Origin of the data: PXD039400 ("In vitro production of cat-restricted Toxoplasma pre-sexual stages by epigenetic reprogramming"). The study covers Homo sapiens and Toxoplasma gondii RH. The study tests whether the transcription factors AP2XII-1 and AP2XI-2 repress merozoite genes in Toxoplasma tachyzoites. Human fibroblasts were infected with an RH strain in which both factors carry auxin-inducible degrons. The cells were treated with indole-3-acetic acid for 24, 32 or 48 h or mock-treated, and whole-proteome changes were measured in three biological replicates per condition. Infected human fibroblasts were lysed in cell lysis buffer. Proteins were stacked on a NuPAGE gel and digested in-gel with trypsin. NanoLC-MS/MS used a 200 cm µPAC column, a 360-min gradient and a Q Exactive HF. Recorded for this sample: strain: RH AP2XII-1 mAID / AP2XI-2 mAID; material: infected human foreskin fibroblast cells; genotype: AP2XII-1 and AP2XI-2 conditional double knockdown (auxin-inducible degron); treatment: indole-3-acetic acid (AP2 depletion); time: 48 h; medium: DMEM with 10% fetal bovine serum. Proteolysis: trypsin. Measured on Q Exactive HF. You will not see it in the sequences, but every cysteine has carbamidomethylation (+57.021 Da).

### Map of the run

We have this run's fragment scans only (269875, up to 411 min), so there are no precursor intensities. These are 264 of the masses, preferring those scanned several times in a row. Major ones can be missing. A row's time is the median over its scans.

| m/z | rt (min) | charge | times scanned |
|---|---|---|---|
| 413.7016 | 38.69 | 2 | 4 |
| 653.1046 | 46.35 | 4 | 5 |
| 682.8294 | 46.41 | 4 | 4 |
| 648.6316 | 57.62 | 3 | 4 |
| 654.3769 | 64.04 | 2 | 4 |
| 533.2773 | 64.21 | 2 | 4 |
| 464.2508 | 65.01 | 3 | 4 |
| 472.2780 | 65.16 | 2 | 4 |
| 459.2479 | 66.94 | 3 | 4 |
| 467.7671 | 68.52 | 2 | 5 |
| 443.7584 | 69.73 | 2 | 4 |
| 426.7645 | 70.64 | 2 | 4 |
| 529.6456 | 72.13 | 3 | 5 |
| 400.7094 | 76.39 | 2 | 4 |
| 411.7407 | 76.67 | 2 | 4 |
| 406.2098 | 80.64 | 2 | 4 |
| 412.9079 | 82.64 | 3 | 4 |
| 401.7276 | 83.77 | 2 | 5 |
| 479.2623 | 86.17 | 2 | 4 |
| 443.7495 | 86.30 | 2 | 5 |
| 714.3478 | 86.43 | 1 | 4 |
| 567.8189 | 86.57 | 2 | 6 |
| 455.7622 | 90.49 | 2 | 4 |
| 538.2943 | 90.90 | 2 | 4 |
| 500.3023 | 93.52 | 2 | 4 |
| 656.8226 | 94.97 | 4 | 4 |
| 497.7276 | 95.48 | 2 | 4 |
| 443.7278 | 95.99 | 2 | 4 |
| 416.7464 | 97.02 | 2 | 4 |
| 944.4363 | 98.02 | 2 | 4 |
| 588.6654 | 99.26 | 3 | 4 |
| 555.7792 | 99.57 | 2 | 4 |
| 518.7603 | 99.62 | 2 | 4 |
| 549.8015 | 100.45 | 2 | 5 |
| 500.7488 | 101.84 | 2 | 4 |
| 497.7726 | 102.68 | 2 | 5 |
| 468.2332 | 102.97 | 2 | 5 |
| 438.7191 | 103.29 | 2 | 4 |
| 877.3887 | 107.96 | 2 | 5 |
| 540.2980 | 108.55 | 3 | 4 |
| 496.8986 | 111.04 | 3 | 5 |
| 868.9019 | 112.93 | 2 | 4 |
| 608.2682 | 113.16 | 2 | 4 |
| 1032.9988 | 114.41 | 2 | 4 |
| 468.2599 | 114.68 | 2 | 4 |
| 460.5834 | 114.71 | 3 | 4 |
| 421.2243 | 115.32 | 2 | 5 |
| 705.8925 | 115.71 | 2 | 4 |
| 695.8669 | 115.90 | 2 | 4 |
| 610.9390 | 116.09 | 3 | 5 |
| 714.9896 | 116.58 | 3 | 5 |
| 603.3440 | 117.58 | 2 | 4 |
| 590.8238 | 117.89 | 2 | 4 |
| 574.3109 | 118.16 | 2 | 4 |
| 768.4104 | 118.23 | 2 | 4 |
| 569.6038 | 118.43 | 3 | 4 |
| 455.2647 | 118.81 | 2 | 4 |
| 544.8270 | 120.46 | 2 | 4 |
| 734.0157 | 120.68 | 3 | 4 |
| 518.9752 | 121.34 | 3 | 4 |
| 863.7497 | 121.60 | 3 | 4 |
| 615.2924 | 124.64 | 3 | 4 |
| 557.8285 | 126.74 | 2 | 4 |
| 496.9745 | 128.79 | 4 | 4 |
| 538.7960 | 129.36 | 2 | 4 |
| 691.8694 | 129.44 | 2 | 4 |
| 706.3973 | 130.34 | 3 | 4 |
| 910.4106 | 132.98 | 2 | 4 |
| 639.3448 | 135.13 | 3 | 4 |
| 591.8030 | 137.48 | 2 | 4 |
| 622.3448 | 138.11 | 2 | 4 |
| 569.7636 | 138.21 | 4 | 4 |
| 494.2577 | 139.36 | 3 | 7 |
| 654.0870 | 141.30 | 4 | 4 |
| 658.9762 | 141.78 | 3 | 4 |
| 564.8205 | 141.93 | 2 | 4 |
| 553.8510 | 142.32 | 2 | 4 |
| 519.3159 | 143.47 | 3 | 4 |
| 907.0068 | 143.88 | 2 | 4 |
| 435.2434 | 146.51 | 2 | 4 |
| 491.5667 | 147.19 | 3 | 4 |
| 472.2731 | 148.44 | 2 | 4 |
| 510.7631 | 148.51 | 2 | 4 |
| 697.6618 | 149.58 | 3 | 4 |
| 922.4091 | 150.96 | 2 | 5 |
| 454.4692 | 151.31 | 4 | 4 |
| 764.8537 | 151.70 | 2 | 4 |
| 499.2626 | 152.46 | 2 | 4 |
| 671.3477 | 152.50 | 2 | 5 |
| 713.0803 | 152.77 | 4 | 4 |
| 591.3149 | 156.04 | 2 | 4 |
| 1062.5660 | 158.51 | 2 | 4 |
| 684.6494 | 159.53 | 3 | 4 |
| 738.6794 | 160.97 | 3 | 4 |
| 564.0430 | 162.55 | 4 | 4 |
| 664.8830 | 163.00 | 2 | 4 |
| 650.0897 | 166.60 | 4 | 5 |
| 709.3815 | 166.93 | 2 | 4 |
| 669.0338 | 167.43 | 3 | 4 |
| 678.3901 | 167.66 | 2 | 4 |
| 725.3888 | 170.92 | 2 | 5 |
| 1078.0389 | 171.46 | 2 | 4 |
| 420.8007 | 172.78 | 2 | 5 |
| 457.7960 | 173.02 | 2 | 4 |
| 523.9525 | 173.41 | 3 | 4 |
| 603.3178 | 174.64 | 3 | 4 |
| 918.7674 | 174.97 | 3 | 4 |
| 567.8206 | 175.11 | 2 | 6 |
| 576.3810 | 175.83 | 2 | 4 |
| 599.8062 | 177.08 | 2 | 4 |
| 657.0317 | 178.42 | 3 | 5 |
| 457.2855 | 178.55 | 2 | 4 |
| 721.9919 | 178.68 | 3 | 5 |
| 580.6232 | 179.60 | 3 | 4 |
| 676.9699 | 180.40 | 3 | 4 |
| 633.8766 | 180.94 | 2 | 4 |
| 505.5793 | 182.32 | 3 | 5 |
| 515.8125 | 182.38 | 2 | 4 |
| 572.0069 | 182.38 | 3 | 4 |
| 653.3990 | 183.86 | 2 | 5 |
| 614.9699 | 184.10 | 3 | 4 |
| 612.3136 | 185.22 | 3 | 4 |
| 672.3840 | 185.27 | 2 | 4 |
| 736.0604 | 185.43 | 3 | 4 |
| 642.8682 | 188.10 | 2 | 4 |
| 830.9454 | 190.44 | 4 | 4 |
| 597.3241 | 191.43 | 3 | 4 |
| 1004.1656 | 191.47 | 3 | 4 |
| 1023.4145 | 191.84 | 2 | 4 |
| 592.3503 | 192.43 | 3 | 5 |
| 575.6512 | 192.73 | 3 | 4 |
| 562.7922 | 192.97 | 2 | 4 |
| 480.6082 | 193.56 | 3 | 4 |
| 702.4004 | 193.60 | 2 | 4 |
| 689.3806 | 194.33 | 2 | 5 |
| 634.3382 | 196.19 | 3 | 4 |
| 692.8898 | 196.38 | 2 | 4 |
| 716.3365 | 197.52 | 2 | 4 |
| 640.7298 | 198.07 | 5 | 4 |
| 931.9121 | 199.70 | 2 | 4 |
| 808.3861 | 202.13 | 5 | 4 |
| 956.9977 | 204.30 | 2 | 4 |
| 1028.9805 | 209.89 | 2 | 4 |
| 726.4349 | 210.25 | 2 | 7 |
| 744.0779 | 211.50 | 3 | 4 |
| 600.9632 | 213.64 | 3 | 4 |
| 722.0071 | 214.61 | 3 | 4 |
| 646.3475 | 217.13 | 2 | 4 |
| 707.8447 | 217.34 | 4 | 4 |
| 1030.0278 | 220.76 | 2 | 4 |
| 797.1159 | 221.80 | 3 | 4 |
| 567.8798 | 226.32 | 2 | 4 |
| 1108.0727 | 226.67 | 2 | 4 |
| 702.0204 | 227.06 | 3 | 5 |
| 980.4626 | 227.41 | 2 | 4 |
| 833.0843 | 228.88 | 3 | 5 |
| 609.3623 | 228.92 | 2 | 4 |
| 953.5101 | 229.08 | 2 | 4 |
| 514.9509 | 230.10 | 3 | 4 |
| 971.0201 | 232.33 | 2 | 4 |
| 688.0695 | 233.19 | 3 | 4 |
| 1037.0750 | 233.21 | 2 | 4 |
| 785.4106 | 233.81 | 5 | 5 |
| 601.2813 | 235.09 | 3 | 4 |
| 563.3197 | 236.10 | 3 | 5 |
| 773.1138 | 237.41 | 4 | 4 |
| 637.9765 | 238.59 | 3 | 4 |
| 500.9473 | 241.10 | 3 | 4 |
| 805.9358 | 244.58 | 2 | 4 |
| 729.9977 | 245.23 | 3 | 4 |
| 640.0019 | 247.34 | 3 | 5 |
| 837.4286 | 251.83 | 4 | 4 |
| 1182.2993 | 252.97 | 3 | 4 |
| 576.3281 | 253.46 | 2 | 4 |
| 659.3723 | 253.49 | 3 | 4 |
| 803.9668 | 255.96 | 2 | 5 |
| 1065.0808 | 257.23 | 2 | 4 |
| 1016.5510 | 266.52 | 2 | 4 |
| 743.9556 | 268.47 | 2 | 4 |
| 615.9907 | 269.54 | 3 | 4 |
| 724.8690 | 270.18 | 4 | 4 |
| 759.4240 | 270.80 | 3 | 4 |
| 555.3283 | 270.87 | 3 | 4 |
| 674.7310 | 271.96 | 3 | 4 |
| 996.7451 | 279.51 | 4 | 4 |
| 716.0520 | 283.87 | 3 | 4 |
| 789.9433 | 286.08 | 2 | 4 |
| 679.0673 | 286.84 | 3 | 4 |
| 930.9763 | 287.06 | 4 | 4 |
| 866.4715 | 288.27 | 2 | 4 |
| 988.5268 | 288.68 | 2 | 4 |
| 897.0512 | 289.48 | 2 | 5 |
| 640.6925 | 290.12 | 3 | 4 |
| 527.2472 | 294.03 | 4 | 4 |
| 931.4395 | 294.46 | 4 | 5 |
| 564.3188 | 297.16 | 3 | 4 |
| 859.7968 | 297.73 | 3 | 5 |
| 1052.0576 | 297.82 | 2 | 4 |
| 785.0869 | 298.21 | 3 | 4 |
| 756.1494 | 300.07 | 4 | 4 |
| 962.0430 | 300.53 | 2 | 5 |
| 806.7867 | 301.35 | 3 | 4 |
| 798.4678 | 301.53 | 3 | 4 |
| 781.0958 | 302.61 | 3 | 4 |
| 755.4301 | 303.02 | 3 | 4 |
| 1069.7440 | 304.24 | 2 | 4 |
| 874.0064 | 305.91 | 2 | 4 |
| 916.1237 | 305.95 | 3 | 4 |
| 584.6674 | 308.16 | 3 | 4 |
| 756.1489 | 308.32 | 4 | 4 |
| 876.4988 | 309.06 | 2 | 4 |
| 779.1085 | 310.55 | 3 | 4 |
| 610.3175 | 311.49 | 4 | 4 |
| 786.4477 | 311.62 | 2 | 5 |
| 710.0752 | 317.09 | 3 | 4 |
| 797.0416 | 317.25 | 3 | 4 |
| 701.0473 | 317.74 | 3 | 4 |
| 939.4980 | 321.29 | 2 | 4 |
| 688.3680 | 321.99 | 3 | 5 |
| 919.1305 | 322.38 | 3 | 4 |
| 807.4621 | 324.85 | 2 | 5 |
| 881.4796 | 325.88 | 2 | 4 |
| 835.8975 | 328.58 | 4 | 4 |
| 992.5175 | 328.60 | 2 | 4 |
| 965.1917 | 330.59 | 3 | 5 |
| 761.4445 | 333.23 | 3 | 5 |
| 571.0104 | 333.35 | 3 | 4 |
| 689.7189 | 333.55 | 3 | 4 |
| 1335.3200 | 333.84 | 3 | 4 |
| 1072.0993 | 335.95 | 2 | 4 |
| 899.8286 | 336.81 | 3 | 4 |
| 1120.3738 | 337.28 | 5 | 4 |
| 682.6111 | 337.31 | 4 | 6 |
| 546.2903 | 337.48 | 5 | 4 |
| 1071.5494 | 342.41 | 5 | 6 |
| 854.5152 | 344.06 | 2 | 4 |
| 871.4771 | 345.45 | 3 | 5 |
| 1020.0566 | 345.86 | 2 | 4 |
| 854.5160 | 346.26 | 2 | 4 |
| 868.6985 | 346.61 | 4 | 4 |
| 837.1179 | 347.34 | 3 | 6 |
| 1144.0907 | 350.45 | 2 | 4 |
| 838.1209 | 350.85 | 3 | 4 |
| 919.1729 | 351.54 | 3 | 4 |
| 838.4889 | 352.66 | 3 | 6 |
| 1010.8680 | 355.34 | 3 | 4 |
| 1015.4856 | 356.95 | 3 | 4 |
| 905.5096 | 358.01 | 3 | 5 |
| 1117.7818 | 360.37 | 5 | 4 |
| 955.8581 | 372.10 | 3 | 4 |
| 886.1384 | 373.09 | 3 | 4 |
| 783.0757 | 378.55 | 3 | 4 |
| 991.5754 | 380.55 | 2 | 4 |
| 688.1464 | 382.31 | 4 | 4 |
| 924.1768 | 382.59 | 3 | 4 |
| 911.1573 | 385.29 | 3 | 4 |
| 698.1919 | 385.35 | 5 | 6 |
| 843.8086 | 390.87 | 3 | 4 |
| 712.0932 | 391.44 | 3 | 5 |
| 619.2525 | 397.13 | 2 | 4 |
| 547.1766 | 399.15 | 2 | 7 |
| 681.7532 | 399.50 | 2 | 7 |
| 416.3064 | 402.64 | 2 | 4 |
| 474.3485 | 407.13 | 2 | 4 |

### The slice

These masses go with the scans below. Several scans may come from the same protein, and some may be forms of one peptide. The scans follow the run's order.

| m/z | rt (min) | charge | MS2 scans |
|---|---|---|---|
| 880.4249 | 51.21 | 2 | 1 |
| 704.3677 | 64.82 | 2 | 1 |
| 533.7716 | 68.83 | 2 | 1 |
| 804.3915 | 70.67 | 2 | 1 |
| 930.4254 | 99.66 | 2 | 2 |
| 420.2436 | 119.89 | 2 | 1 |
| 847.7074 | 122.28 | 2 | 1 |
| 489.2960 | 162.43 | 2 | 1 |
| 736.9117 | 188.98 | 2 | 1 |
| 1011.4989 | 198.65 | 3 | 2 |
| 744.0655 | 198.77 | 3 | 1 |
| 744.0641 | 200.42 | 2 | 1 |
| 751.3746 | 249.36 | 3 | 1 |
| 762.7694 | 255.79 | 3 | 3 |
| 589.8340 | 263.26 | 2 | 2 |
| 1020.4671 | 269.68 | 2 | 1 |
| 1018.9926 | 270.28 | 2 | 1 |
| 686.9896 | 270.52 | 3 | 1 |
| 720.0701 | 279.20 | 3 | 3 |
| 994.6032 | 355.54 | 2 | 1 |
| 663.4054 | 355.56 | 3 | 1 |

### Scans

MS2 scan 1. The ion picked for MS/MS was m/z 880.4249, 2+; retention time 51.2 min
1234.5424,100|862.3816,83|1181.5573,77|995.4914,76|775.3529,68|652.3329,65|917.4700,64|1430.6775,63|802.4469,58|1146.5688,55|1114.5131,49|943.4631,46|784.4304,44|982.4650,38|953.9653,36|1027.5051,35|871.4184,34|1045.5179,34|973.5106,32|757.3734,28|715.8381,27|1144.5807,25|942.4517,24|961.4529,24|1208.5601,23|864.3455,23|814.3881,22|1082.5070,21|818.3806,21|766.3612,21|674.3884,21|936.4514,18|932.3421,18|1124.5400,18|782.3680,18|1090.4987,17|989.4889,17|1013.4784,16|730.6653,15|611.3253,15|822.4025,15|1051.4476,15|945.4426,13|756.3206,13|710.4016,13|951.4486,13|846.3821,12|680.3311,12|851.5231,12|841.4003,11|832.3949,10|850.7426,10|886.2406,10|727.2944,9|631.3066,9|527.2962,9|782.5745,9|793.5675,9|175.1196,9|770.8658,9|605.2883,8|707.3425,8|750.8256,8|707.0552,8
Best match: VAASPVGSEVSPSEEEGK selected as M+1 (confidence 0.90)
Source protein: cysteine--tRNA ligase (BN1205_007880, A0A0F7VBM0, Toxoplasma gondii)
Matched peaks: {"715.8381": "y14^2", "775.3529": "y7", "862.3816": "y8", "871.4184": "precursor-NH3^2", "961.4529": "y9", "1090.4987": "y10", "1234.5424": "y12", "1430.6775": "y14"}

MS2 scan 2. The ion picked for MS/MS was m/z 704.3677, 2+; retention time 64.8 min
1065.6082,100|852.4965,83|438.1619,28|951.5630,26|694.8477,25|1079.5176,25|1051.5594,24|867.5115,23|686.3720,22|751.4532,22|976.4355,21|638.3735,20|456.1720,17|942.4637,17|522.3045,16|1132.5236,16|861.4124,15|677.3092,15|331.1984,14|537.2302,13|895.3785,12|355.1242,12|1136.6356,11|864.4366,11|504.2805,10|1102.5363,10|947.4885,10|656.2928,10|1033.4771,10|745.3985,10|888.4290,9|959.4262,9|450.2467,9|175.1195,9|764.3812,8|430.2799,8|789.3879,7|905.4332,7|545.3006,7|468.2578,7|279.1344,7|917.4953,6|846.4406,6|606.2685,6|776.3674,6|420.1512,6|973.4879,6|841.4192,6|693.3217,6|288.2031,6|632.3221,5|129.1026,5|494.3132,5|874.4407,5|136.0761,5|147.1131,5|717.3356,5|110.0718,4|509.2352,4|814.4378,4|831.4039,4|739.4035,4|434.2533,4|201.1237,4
Best match: RFEALEDDGVVR selected as M+2 (confidence 0.90)
Source protein: DNA-directed RNA polymerase subunit beta (TGVEG_272740, V4ZLL3, Toxoplasma gondii)
Matched peaks: {"175.1195": "y1", "430.2799": "y4", "545.3006": "y5", "694.8477": "precursor-NH3^2", "789.3879": "y7", "861.4124": "b7", "959.4262": "b8-NH3", "973.4879": "y9", "976.4355": "b8", "1033.4771": "b9", "1102.5363": "y10", "1132.5236": "b10"}

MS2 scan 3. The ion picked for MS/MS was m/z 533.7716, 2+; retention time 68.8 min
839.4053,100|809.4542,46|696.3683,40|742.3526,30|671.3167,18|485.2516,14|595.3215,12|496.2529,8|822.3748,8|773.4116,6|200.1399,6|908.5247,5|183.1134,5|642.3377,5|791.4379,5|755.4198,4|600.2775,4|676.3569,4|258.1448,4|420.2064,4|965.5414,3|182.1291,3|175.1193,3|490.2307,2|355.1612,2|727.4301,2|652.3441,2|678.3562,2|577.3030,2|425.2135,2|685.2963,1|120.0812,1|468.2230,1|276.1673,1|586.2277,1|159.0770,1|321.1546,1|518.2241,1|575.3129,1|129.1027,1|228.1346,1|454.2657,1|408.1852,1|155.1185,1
Best match: QVPAADYFR (confidence 0.99)
Source protein: cysteine--tRNA ligase (BN1205_007880, A0A0F7VBM0, Toxoplasma gondii)
Matched peaks: {"120.0812": "immonium F", "175.1193": "y1", "200.1399": "a2", "228.1346": "b2", "355.1612": "int(PAAD)", "420.2064": "y7^2", "468.2230": "y3-NH3", "485.2516": "y3", "518.2241": "int(PAADY)", "600.2775": "y4", "671.3167": "y5", "742.3526": "y6", "822.3748": "y7-NH3", "839.4053": "y7"}
Further peaks fit a co-eluting peptide: TGVLTVASYR (2+), giving b2 159.0770, b3 258.1448, y3 425.2135, y4 496.2529, y5 595.3215, y6 696.3683, y7 809.4542, y8 908.5247, y9 965.5414

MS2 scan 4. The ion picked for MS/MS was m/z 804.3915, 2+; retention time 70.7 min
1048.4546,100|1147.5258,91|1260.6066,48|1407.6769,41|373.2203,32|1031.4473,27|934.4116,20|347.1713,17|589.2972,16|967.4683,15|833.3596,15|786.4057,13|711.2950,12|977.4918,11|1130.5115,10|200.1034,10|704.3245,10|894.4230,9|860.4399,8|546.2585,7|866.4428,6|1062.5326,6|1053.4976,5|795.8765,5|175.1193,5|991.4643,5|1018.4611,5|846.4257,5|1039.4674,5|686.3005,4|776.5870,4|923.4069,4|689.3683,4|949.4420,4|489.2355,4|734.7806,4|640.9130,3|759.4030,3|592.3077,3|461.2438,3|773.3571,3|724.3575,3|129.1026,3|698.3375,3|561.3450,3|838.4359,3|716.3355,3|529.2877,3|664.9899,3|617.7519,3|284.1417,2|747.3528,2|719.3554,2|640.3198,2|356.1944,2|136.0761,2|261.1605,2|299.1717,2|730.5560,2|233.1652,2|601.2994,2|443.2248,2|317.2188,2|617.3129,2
Best match: AQFLVNTEDTDPTR selected as M+1 (confidence 0.99)
Source protein: Ribosomal protein L9, N-terminal domain protein (BN1205_031030, B9QN78, Toxoplasma gondii)
Matched peaks: {"175.1193": "y1", "200.1034": "b2", "233.1652": "int(FL-CO)", "261.1605": "int(FL)", "347.1713": "b3", "356.1944": "y3-NH3", "373.2203": "y3", "443.2248": "b4-NH3", "589.2972": "y5", "704.3245": "y6", "833.3596": "y7", "934.4116": "y8", "1048.4546": "y9", "1147.5258": "y10", "1260.6066": "y11", "1407.6769": "y12"}

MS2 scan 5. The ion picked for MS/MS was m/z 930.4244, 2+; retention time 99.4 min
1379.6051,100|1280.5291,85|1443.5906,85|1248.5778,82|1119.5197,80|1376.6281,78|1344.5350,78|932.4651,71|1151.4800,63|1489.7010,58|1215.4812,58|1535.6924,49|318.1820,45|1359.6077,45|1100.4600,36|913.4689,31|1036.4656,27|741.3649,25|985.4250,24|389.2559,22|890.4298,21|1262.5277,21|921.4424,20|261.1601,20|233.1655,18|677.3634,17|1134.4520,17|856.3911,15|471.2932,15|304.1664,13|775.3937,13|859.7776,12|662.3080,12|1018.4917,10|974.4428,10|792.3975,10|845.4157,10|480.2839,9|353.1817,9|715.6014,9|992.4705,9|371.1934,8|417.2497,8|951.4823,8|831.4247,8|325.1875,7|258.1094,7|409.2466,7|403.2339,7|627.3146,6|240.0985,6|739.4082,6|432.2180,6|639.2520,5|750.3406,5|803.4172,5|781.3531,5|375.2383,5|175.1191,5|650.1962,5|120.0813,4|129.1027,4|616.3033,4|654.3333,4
Best match: IFGVVEDDEDNM[+15.9949]AYVK (confidence 0.99)
Source protein: cysteine--tRNA ligase (BN1205_007880, A0A0F7VBM0, Toxoplasma gondii)
Matched peaks: {"120.0813": "immonium F", "129.1027": "y1-H2O", "233.1655": "a2", "261.1601": "b2", "304.1664": "int(FGV)", "318.1820": "b3", "389.2559": "a4", "403.2339": "int(FGVV)", "409.2466": "y3", "417.2497": "b4", "480.2839": "y4", "627.3146": "y5", "677.3634": "y6-CH4SO", "741.3649": "y6", "856.3911": "y7", "985.4250": "y8", "1036.4656": "y9-CH4SO", "1100.4600": "y9", "1215.4812": "y10", "1280.5291": "y11-CH4SO", "1344.5350": "y11", "1379.6051": "y12-CH4SO", "1443.5906": "y12", "1535.6924": "y14-CH4SO"}

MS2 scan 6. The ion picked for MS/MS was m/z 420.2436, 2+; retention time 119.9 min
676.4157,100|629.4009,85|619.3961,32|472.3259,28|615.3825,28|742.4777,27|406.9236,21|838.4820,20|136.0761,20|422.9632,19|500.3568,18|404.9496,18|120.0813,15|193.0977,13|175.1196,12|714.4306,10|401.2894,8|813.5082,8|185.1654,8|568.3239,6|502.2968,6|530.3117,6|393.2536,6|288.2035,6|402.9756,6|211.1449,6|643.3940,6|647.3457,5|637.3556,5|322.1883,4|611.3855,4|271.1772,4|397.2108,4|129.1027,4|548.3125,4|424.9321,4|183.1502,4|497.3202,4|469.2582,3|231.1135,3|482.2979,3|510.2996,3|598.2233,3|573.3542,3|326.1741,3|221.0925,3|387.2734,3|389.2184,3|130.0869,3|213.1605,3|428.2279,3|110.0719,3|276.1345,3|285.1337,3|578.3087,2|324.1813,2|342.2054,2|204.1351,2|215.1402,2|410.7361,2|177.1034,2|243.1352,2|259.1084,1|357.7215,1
Best match: YGFAILR (confidence 0.95)
Source protein: Mannosyltransferase (BN1205_058790, V4ZB26, Toxoplasma gondii)
Matched peaks: {"120.0813": "immonium F", "136.0761": "immonium Y", "175.1196": "y1", "193.0977": "a2", "221.0925": "b2", "271.1772": "y2-NH3", "276.1345": "int(GFA)", "288.2035": "y2", "389.2184": "int(GFAI)", "401.2894": "y3", "472.3259": "y4", "619.3961": "y5", "676.4157": "y6"}
Further peaks fit a co-eluting peptide: GYPEVALHFVK (3+), giving y3 393.2536, y4 530.3117, y5 643.3940, y6 714.4306

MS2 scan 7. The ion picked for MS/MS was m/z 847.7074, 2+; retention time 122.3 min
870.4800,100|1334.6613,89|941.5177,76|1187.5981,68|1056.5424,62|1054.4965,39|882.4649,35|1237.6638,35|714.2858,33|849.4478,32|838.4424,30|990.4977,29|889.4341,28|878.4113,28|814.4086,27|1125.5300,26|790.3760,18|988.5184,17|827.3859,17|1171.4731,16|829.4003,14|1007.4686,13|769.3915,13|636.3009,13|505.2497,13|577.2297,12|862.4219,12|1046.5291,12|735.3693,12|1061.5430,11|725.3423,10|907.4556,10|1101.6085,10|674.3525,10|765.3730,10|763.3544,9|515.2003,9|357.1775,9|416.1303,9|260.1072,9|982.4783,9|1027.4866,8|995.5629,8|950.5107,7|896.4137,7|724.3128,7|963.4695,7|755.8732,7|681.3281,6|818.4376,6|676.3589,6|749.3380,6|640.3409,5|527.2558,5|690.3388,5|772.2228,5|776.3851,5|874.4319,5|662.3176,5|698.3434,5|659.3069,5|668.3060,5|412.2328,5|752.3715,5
Best match: no reliable match

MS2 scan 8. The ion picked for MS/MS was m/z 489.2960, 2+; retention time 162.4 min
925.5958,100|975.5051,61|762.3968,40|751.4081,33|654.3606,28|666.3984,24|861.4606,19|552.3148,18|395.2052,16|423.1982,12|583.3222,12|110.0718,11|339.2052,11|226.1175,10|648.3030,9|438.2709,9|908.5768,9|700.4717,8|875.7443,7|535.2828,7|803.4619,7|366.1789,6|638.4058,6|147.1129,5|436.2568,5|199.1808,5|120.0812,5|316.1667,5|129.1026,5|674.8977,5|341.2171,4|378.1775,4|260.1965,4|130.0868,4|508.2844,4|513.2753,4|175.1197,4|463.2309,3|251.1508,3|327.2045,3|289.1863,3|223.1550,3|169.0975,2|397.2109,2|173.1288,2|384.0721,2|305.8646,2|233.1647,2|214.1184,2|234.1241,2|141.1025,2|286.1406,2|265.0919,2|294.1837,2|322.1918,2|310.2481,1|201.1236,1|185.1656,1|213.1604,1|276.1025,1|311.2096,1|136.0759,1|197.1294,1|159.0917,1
Best match: LLPAFFAAK (confidence 0.99)
Source protein: DNA-directed RNA polymerase subunit beta (TGVEG_272740, V4ZLL3, Toxoplasma gondii)
Matched peaks: {"120.0812": "immonium F", "129.1026": "y1-H2O", "130.0868": "y1-NH3", "147.1129": "y1", "199.1808": "a2", "201.1236": "y2-NH3", "289.1863": "y3", "436.2568": "y4", "583.3222": "y5", "654.3606": "y6", "751.4081": "y7"}

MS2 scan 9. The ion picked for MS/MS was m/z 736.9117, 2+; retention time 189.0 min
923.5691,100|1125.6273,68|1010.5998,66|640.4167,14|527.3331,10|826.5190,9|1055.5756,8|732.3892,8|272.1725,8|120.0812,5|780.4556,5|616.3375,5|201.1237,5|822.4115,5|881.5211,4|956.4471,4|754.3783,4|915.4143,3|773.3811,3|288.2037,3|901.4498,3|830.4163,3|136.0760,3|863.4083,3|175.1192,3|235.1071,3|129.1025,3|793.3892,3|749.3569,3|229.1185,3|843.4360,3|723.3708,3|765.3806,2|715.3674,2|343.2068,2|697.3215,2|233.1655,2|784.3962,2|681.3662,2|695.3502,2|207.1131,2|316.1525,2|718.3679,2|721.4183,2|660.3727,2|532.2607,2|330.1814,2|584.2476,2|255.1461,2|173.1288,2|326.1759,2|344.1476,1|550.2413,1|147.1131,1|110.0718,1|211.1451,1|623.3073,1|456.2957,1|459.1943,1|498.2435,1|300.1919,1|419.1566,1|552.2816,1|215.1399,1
Best match: FSLDSPSVIALAPR (confidence 0.99)
Source protein: Mannosyltransferase (BN1205_058790, V4ZB26, Toxoplasma gondii)
Matched peaks: {"120.0812": "immonium F", "173.1288": "int(SL-CO)", "175.1192": "y1", "201.1237": "int(SL)", "207.1131": "a2", "229.1185": "int(LD)", "235.1071": "b2", "255.1461": "y2-NH3", "272.1725": "y2", "300.1919": "int(SVI)", "316.1525": "int(SLD)", "326.1759": "y3-NH3", "330.1814": "b3-H2O", "343.2068": "y3", "456.2957": "y4", "527.3331": "y5", "550.2413": "b5", "640.4167": "y6", "826.5190": "y8", "923.5691": "y9", "1010.5998": "y10", "1125.6273": "y11"}

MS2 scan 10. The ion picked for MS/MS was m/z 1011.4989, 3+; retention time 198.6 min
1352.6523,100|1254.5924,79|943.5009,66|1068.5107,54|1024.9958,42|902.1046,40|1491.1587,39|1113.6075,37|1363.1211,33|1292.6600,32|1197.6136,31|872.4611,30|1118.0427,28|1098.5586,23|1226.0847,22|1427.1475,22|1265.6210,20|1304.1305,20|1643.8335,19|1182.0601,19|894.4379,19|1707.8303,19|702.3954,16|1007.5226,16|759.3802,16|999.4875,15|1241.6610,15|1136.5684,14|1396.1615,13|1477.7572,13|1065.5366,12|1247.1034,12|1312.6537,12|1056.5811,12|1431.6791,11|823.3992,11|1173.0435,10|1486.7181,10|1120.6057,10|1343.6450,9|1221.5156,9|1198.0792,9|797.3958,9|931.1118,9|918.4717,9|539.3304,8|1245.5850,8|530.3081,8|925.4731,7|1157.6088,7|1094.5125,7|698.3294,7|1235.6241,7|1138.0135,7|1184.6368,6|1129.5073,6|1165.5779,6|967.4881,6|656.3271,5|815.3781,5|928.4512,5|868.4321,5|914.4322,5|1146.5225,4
Best match: VAASPVGSEVSPSEEEGKGDLLASLSETMR (confidence 0.99)
Source protein: cysteine--tRNA ligase (BN1205_007880, A0A0F7VBM0, Toxoplasma gondii)
Matched peaks: {"823.3992": "y7", "868.4321": "y16^2", "894.4379": "y8", "931.1118": "y27^3", "1007.5226": "y9", "1024.9958": "y19^2", "1068.5107": "y20^2", "1118.0427": "y21^2", "1120.6057": "y10", "1226.0847": "y23^2", "1235.6241": "y11", "1245.5850": "y24-H2O^2", "1254.5924": "y24^2", "1292.6600": "y12", "1304.1305": "y25^2", "1343.6450": "y26-H2O^2", "1352.6523": "y26^2", "1396.1615": "y27^2", "1431.6791": "y28^2", "1477.7572": "y14"}

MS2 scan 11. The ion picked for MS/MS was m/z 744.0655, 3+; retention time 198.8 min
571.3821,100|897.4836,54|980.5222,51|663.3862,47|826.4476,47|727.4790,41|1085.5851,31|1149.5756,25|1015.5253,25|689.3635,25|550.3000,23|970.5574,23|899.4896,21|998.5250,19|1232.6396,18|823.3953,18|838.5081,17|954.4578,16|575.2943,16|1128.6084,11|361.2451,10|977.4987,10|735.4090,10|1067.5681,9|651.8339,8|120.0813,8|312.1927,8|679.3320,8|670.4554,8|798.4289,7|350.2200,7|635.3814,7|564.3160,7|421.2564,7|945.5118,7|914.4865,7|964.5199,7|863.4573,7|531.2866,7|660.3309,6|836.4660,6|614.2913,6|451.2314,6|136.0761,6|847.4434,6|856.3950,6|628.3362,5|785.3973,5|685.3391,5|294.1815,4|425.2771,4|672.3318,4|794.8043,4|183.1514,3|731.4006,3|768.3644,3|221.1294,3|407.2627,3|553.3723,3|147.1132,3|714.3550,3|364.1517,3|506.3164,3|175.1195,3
Best match: VLHAELYATFDDQGVPLTLK (confidence 0.99)
Source protein: cysteine--tRNA ligase (BN1205_007880, A0A0F7VBM0, Toxoplasma gondii)
Matched peaks: {"120.0813": "immonium F", "136.0761": "immonium Y", "147.1132": "y1", "294.1815": "int(PLT-H2O)", "312.1927": "int(PLT)", "350.2200": "b3", "361.2451": "y3", "364.1517": "int(TFD)", "421.2564": "b4", "425.2771": "int(PLTL)", "451.2314": "int(LHAE)", "550.3000": "b5", "553.3723": "y5-H2O", "571.3821": "y5", "663.3862": "b6", "670.4554": "y6", "679.3320": "b12-H2O^2", "727.4790": "y7", "826.4476": "b7", "838.5081": "y8-NH3", "897.4836": "b8", "970.5574": "y9", "980.5222": "b9-H2O", "998.5250": "b9", "1067.5681": "y10-H2O", "1085.5851": "y10"}

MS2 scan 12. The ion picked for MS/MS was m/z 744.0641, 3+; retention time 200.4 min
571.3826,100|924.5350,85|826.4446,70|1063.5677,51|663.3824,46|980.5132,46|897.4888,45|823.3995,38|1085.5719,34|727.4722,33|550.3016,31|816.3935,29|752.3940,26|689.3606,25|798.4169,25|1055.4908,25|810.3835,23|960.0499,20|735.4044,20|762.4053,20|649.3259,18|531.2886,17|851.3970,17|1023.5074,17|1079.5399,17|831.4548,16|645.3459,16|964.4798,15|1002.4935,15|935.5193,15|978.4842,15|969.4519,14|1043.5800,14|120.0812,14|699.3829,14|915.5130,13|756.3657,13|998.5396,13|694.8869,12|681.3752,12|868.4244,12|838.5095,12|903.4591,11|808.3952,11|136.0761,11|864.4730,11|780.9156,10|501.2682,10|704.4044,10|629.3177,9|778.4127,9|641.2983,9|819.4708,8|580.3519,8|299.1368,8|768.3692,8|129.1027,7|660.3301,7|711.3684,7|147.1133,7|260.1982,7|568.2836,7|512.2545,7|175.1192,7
The same precursor as scan 11, but 2 min later. Recurring here: scan 11's b6, b7, b8, b9, y1, y5, y7 and y10.
Best match: VLHAELYATFDDQGVPLTLK (confidence 0.99)
Source protein: cysteine--tRNA ligase (BN1205_007880, A0A0F7VBM0, Toxoplasma gondii)
Matched peaks: {"120.0812": "immonium F", "129.1027": "y1-H2O", "136.0761": "immonium Y", "147.1133": "y1", "260.1982": "y2", "550.3016": "b5", "571.3826": "y5", "663.3824": "b6", "727.4722": "y7", "826.4446": "b7", "838.5095": "y8-NH3", "897.4888": "b8", "980.5132": "b9-H2O", "998.5396": "b9", "1085.5719": "y10"}

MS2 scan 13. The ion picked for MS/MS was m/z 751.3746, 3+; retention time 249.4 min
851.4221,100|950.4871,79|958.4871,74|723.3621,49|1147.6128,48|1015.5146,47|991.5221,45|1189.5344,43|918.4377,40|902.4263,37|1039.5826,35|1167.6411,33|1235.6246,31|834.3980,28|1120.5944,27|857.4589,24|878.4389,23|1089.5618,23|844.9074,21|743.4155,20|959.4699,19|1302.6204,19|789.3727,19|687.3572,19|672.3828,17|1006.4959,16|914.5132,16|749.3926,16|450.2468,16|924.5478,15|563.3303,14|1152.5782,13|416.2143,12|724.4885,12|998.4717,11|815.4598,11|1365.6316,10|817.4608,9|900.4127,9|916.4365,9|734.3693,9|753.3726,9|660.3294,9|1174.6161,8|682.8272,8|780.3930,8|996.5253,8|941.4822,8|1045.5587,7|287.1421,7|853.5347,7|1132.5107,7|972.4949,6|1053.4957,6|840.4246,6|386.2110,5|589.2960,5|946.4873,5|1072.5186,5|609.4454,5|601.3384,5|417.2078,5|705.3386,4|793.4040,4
Best match: SKGSSAAAEEVDGLVQCLGAFR (confidence 0.99)
Source protein: cysteine--tRNA ligase (BN1205_007880, A0A0F7VBM0, Toxoplasma gondii)
Matched peaks: {"450.2468": "y4", "563.3303": "y5", "589.2960": "b7", "660.3294": "b8", "723.3621": "y6", "789.3727": "b9", "834.3980": "y7-NH3", "851.4221": "y7", "900.4127": "b10-H2O", "950.4871": "y8", "1120.5944": "y10", "1132.5107": "b12", "1189.5344": "b13", "1235.6246": "y11", "1302.6204": "b14"}
Further peaks fit a co-eluting peptide: LAGLGVLEGFQELR (2+), giving y6 749.3926, y7 878.4389, y8 991.5221, y10 1147.6128

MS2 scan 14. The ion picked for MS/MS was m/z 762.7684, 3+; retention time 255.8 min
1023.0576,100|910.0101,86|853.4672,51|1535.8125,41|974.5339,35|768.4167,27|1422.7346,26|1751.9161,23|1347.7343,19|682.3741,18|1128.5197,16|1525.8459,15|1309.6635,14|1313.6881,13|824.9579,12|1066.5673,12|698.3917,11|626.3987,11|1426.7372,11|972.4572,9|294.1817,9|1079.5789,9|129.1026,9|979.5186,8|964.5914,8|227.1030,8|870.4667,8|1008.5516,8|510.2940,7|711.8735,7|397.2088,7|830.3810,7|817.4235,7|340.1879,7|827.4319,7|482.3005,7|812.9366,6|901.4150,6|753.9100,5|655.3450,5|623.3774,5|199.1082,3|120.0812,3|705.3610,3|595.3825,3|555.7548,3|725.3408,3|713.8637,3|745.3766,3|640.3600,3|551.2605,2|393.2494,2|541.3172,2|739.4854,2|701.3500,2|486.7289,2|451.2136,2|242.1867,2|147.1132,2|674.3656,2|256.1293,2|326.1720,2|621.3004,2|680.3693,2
Best match: KLPELGILLQDRPDGTFVFK (confidence 0.99)
Source protein: cysteine--tRNA ligase (BN1205_007880, A0A0F7VBM0, Toxoplasma gondii)
Matched peaks: {"120.0812": "immonium F", "129.1026": "y1-H2O", "147.1132": "y1", "199.1082": "int(PE-CO)", "227.1030": "int(PE)", "242.1867": "b2", "294.1817": "y2", "340.1879": "int(LPE)", "393.2494": "y3", "397.2088": "int(PELG)", "510.2940": "int(PELGI)", "623.3774": "int(PELGIL)", "682.3741": "y18^3", "698.3917": "y6", "711.8735": "y12^2", "768.4167": "y13^2", "824.9579": "y14^2", "853.4672": "y15^2", "910.0101": "y16^2", "974.5339": "y17^2", "1023.0576": "y18^2", "1066.5673": "y9", "1309.6635": "y11", "1422.7346": "y12", "1535.8125": "y13"}

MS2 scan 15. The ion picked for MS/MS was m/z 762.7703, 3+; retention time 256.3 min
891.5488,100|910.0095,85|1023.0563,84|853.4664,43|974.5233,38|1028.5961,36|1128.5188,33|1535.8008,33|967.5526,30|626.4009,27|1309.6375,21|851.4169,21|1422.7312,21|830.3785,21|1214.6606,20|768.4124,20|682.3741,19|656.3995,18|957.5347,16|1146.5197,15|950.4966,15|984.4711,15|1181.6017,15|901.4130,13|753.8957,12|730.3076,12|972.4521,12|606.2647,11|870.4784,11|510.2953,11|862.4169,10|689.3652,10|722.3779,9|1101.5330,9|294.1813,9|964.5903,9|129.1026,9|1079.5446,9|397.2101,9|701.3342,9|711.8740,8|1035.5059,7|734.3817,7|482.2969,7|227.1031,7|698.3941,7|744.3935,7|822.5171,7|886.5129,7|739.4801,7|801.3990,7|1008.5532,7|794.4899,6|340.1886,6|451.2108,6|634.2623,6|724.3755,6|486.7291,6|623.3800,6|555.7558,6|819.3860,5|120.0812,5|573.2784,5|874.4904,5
The same precursor as scan 14. Recurring here: scan 14's y12^2, y13, y13^2, y15^2, y16^2, y17^2, y18^2 and y18^3.
Best match: KLPELGILLQDRPDGTFVFK (confidence 0.99)
Source protein: cysteine--tRNA ligase (BN1205_007880, A0A0F7VBM0, Toxoplasma gondii)
Matched peaks: {"120.0812": "immonium F", "129.1026": "y1-H2O", "294.1813": "y2", "340.1886": "int(LPE)", "397.2101": "int(PELG)", "510.2953": "int(PELGI)", "623.3800": "int(PELGIL)", "682.3741": "y18^3", "698.3941": "y6", "711.8740": "y12^2", "768.4124": "y13^2", "853.4664": "y15^2", "910.0095": "y16^2", "974.5233": "y17^2", "1023.0563": "y18^2", "1181.6017": "y10", "1309.6375": "y11", "1422.7312": "y12", "1535.8008": "y13"}

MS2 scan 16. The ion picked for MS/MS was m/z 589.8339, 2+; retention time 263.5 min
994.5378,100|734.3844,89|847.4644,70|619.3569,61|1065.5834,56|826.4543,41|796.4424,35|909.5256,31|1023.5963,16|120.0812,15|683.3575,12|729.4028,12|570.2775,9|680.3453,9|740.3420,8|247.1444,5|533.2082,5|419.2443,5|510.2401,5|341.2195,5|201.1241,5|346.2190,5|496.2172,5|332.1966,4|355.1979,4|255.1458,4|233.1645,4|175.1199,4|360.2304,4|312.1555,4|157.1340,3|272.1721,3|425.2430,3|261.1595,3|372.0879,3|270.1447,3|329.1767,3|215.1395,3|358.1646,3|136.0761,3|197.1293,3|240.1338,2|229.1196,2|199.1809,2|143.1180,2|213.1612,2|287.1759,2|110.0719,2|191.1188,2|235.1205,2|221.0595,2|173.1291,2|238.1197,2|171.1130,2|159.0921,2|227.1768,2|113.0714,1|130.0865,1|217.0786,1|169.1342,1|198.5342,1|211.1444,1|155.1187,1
Best match: IAFLDSLFPR (confidence 0.99)
Source protein: Mannosyltransferase (BN1205_058790, V4ZB26, Toxoplasma gondii)
Matched peaks: {"120.0812": "immonium F", "157.1340": "a2", "173.1291": "int(SL-CO)", "175.1199": "y1", "201.1241": "int(SL)", "229.1196": "int(LD)", "233.1645": "int(FL-CO)", "255.1458": "y2-NH3", "261.1595": "int(FL)", "272.1721": "y2", "332.1966": "b3", "419.2443": "y3", "619.3569": "y5", "734.3844": "y6", "847.4644": "y7", "994.5378": "y8", "1065.5834": "y9"}

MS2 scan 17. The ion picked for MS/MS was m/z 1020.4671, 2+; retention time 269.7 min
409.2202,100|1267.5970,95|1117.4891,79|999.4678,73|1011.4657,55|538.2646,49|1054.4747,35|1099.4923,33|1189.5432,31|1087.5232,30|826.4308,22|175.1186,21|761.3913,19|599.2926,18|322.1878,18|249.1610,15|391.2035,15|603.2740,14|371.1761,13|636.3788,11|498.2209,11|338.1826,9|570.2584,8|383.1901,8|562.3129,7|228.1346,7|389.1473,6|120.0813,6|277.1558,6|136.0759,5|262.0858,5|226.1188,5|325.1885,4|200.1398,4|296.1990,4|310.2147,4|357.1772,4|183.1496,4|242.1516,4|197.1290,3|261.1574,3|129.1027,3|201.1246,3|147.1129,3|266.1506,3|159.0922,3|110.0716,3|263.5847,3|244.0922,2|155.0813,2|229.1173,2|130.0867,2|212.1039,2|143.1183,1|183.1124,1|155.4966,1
Best match: no confident match

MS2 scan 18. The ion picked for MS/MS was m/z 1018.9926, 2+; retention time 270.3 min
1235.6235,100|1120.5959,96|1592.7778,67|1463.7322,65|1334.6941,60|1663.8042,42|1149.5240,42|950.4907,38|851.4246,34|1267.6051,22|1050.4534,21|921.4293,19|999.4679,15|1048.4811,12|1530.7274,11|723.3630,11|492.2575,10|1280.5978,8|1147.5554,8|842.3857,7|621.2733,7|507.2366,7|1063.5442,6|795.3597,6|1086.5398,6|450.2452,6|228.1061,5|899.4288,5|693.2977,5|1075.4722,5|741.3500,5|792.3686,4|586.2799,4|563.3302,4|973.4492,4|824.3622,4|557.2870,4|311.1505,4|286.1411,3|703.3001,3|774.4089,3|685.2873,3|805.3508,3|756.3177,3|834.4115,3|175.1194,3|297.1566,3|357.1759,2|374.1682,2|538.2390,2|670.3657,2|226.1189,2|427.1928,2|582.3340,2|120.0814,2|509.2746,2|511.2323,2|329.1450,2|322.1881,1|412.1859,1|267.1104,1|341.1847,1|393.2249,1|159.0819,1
Compared with scan 13, the neutral mass is about 215.13 Da lighter. Recurring here: that scan's y4, y5, y6, y7, y8, y10 and y11. Shifted by that mass: scan 13's b7 to 374.1682 (b5 here).
Best match: GSSAAAEEVDGLVQCLGAFR (confidence 0.99)
Source protein: cysteine--tRNA ligase (BN1205_007880, A0A0F7VBM0, Toxoplasma gondii)
Matched peaks: {"120.0814": "immonium F", "175.1194": "y1", "286.1411": "int(DGL)", "322.1881": "y2", "374.1682": "b5", "393.2249": "y3", "427.1928": "b6-H2O", "450.2452": "y4", "563.3302": "y5", "685.2873": "b8-H2O", "723.3630": "y6", "851.4246": "y7", "950.4907": "y8", "1120.5959": "y10", "1235.6235": "y11", "1334.6941": "y12", "1463.7322": "y13", "1592.7778": "y14", "1663.8042": "y15"}

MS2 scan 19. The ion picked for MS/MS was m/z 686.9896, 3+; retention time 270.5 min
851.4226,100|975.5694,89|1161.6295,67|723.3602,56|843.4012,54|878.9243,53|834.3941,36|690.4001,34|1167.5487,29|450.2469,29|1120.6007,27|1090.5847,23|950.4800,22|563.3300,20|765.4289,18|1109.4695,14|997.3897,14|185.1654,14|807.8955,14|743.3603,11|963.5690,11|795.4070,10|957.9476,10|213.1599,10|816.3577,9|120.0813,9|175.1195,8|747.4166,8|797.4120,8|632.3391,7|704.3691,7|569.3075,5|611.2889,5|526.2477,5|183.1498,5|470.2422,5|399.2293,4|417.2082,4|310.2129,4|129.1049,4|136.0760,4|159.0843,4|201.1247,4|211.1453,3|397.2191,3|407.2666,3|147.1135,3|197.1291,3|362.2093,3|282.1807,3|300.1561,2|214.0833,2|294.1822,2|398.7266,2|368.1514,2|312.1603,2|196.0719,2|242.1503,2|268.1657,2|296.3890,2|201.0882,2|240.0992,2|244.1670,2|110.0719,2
Compared with scan 18, this peptide measures about 21.98 Da heavier. The peaks in common include scan 18's y1, y4, y5, y6, y7, y8 and y10.
Best match: GSSAAAEEVDGLVQCLGAFR, carrying a sodium ion in place of a proton (+21.982 Da) at an undetermined site (confidence 0.90)
Source protein: cysteine--tRNA ligase (BN1205_007880, A0A0F7VBM0, Toxoplasma gondii)
Matched peaks: {"120.0813": "immonium F", "175.1195": "y1", "185.1654": "int(LV-CO)", "201.0882": "int(AE)", "213.1599": "int(LV)", "214.0833": "b3-H2O", "242.1503": "int(LGA)", "450.2469": "y4", "563.3300": "y5", "723.3602": "y6", "743.3603": "y13^2", "807.8955": "y14^2", "834.3941": "y7-NH3", "843.4012": "y15^2", "851.4226": "y7", "878.9243": "y16^2", "950.4800": "y8", "957.9476": "y18^2", "1109.4695": "b12", "1120.6007": "y10"}

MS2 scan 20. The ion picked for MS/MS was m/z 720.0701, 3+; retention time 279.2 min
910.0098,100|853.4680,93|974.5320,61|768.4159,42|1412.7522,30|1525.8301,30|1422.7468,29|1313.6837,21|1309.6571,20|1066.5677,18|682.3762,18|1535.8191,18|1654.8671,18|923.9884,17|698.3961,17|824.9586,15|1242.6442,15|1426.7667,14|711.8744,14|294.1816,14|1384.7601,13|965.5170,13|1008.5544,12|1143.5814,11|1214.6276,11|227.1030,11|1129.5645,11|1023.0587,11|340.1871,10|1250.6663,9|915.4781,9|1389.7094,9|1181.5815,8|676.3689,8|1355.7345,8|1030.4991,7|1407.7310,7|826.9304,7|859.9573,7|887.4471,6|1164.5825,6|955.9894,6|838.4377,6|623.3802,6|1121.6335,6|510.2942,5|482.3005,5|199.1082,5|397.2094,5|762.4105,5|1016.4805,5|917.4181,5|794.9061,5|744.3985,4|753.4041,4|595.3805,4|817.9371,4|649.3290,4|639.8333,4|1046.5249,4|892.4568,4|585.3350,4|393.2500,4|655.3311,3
Against scan 14, this peptide measures about 128.09 Da lighter. Shared peaks include that scan's y13, y13^2, y14^2, y15^2, y16^2, y17^2, y18^2 and y18^3.
Best match: LPELGILLQDRPDGTFVFK (confidence 0.99)
Source protein: cysteine--tRNA ligase (BN1205_007880, A0A0F7VBM0, Toxoplasma gondii)
Matched peaks: {"199.1082": "int(PE-CO)", "227.1030": "int(PE)", "294.1816": "y2", "340.1871": "b3", "393.2500": "y3", "397.2094": "int(PELG)", "482.3005": "a5", "510.2942": "b5", "595.3805": "a6", "623.3802": "b6", "655.3311": "y11^2", "682.3762": "y18^3", "711.8744": "y12^2", "768.4159": "y13^2", "824.9586": "y14^2", "853.4680": "y15^2", "892.4568": "y8-H2O", "910.0098": "y16^2", "974.5320": "y17^2", "1023.0587": "y18^2", "1066.5677": "y9", "1309.6571": "y11", "1422.7468": "y12", "1535.8191": "y13"}

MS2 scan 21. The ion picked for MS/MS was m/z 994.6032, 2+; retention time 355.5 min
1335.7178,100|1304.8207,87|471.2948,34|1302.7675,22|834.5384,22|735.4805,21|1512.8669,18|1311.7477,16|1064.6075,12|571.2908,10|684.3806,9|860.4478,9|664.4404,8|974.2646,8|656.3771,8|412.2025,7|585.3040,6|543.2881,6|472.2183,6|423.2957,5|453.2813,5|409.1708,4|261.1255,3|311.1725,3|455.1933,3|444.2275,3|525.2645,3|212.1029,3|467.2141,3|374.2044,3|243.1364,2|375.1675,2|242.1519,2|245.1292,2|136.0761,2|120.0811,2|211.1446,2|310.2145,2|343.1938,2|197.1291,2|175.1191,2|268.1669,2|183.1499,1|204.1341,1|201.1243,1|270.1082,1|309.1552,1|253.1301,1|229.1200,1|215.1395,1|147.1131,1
Best match: VPNPYIPVLLLQAVPGLGK (confidence 0.90)
Source protein: Ribosomal protein L9, N-terminal domain protein (BN1205_031030, B9QN78, Toxoplasma gondii)
Matched peaks: {"136.0761": "immonium Y", "147.1131": "y1", "197.1291": "b2", "204.1341": "y2", "268.1669": "int(AVP)", "309.1552": "int(PNP)", "310.2145": "int(IPV)", "311.1725": "b3", "375.1675": "int(NPY)", "423.2957": "int(IPVL)", "471.2948": "y5", "472.2183": "int(PNPY)", "571.2908": "b5", "585.3040": "int(PNPYI)", "656.3771": "a6", "664.4404": "int(PVLLLQ)", "684.3806": "b6", "1304.8207": "y13"}

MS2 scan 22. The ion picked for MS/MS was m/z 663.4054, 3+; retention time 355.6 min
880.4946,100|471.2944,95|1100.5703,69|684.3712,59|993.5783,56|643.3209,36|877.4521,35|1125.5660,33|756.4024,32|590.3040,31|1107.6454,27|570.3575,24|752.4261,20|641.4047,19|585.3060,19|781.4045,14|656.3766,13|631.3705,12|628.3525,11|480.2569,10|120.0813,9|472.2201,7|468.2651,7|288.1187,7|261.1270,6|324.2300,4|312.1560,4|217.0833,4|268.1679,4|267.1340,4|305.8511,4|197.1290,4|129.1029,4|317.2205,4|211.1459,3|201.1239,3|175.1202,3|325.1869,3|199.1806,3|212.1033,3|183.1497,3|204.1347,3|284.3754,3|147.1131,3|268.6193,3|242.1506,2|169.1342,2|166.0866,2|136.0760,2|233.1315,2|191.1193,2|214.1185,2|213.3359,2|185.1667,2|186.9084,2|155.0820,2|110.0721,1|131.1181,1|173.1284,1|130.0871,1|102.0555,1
Same neutral mass as scan 21, at another charge and at about the same time. Shared peaks include scan 21's b2, b6, y1, y2 and y5.
Best match: VPNPYIPVLLLQAVPGLGK (confidence 0.99)
Source protein: Ribosomal protein L9, N-terminal domain protein (BN1205_031030, B9QN78, Toxoplasma gondii)
Matched peaks: {"129.1029": "y1-H2O", "130.0871": "y1-NH3", "136.0760": "immonium Y", "147.1131": "y1", "155.0820": "int(PG)", "169.1342": "a2", "183.1497": "int(IP-CO)", "197.1290": "b2", "204.1347": "y2", "211.1459": "int(IP)", "212.1033": "int(PN)", "242.1506": "int(LQ)", "268.1679": "int(AVP)", "317.2205": "y3", "325.1869": "int(AVPG)", "471.2944": "y5", "472.2201": "int(PNPY)", "570.3575": "y6", "585.3060": "int(PNPYI)", "641.4047": "y7", "656.3766": "a6", "684.3712": "b6", "752.4261": "y8-NH3", "880.4946": "b8", "993.5783": "b9"}

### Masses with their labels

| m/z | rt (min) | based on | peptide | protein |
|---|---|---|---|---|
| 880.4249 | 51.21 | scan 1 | VAASPVGSEVSPSEEEGK selected as M+1 | cysteine--tRNA ligase (A0A0F7VBM0) |
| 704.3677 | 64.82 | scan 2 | RFEALEDDGVVR selected as M+2 | DNA-directed RNA polymerase subunit beta (V4ZLL3) |
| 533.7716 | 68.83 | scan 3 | QVPAADYFR | cysteine--tRNA ligase (A0A0F7VBM0) |
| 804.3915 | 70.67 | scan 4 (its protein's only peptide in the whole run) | AQFLVNTEDTDPTR selected as M+1 | Ribosomal protein L9, N-terminal domain protein (B9QN78) (rests on one peptide) |
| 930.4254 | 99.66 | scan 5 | IFGVVEDDEDNM[+15.9949]AYVK | cysteine--tRNA ligase (A0A0F7VBM0) |
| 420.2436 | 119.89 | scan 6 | YGFAILR | Mannosyltransferase (V4ZB26) |
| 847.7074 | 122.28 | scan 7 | unknown | - |
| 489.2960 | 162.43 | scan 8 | LLPAFFAAK | DNA-directed RNA polymerase subunit beta (V4ZLL3) |
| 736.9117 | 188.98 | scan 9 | FSLDSPSVIALAPR | Mannosyltransferase (V4ZB26) |
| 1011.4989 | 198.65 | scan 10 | VAASPVGSEVSPSEEEGKGDLLASLSETMR | cysteine--tRNA ligase (A0A0F7VBM0) |
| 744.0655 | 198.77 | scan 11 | VLHAELYATFDDQGVPLTLK | cysteine--tRNA ligase (A0A0F7VBM0) |
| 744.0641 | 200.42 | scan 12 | VLHAELYATFDDQGVPLTLK | cysteine--tRNA ligase (A0A0F7VBM0) |
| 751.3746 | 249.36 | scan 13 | SKGSSAAAEEVDGLVQCLGAFR | cysteine--tRNA ligase (A0A0F7VBM0) |
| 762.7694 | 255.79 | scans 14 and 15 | KLPELGILLQDRPDGTFVFK | cysteine--tRNA ligase (A0A0F7VBM0) |
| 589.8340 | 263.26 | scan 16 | IAFLDSLFPR | Mannosyltransferase (V4ZB26) |
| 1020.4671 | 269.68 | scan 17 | unknown | - |
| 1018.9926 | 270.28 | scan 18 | GSSAAAEEVDGLVQCLGAFR | cysteine--tRNA ligase (A0A0F7VBM0) |
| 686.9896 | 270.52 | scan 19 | GSSAAAEEVDGLVQCLGAFR with a sodium ion in place of a proton (+21.982 Da); the site is not settled | cysteine--tRNA ligase (A0A0F7VBM0) |
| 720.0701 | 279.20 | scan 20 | LPELGILLQDRPDGTFVFK | cysteine--tRNA ligase (A0A0F7VBM0) |
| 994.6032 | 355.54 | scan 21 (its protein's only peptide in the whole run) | VPNPYIPVLLLQAVPGLGK | Ribosomal protein L9, N-terminal domain protein (B9QN78) (rests on one peptide) |
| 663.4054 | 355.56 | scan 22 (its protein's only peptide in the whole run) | VPNPYIPVLLLQAVPGLGK | Ribosomal protein L9, N-terminal domain protein (B9QN78) (rests on one peptide) |

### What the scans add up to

- Scans 1, 3, 5, 10, 11, 12, 13, 14, 15, 18, 19 and 20: 9 peptides of cysteine--tRNA ligase (BN1205_007880, A0A0F7VBM0, Toxoplasma gondii). These scans cover residues 679-716, 737-766, 779-798 and 842-870 of its 904 residues.
- Scans 2 and 8: 2 peptides of DNA-directed RNA polymerase subunit beta (TGVEG_272740, V4ZLL3, Toxoplasma gondii). These scans cover residues 168-176 and 1008-1019 of its 1334 residues.
- Scans 4, 21 and 22: 2 peptides of Ribosomal protein L9, N-terminal domain protein (BN1205_031030, B9QN78, Toxoplasma gondii). These scans cover residues 205-223 and 349-362 of its 492 residues.
- Scans 6, 9 and 16: 3 peptides of Mannosyltransferase (BN1205_058790, V4ZB26, Toxoplasma gondii). These scans cover residues 111-124, 448-454 and 636-645 of its 768 residues.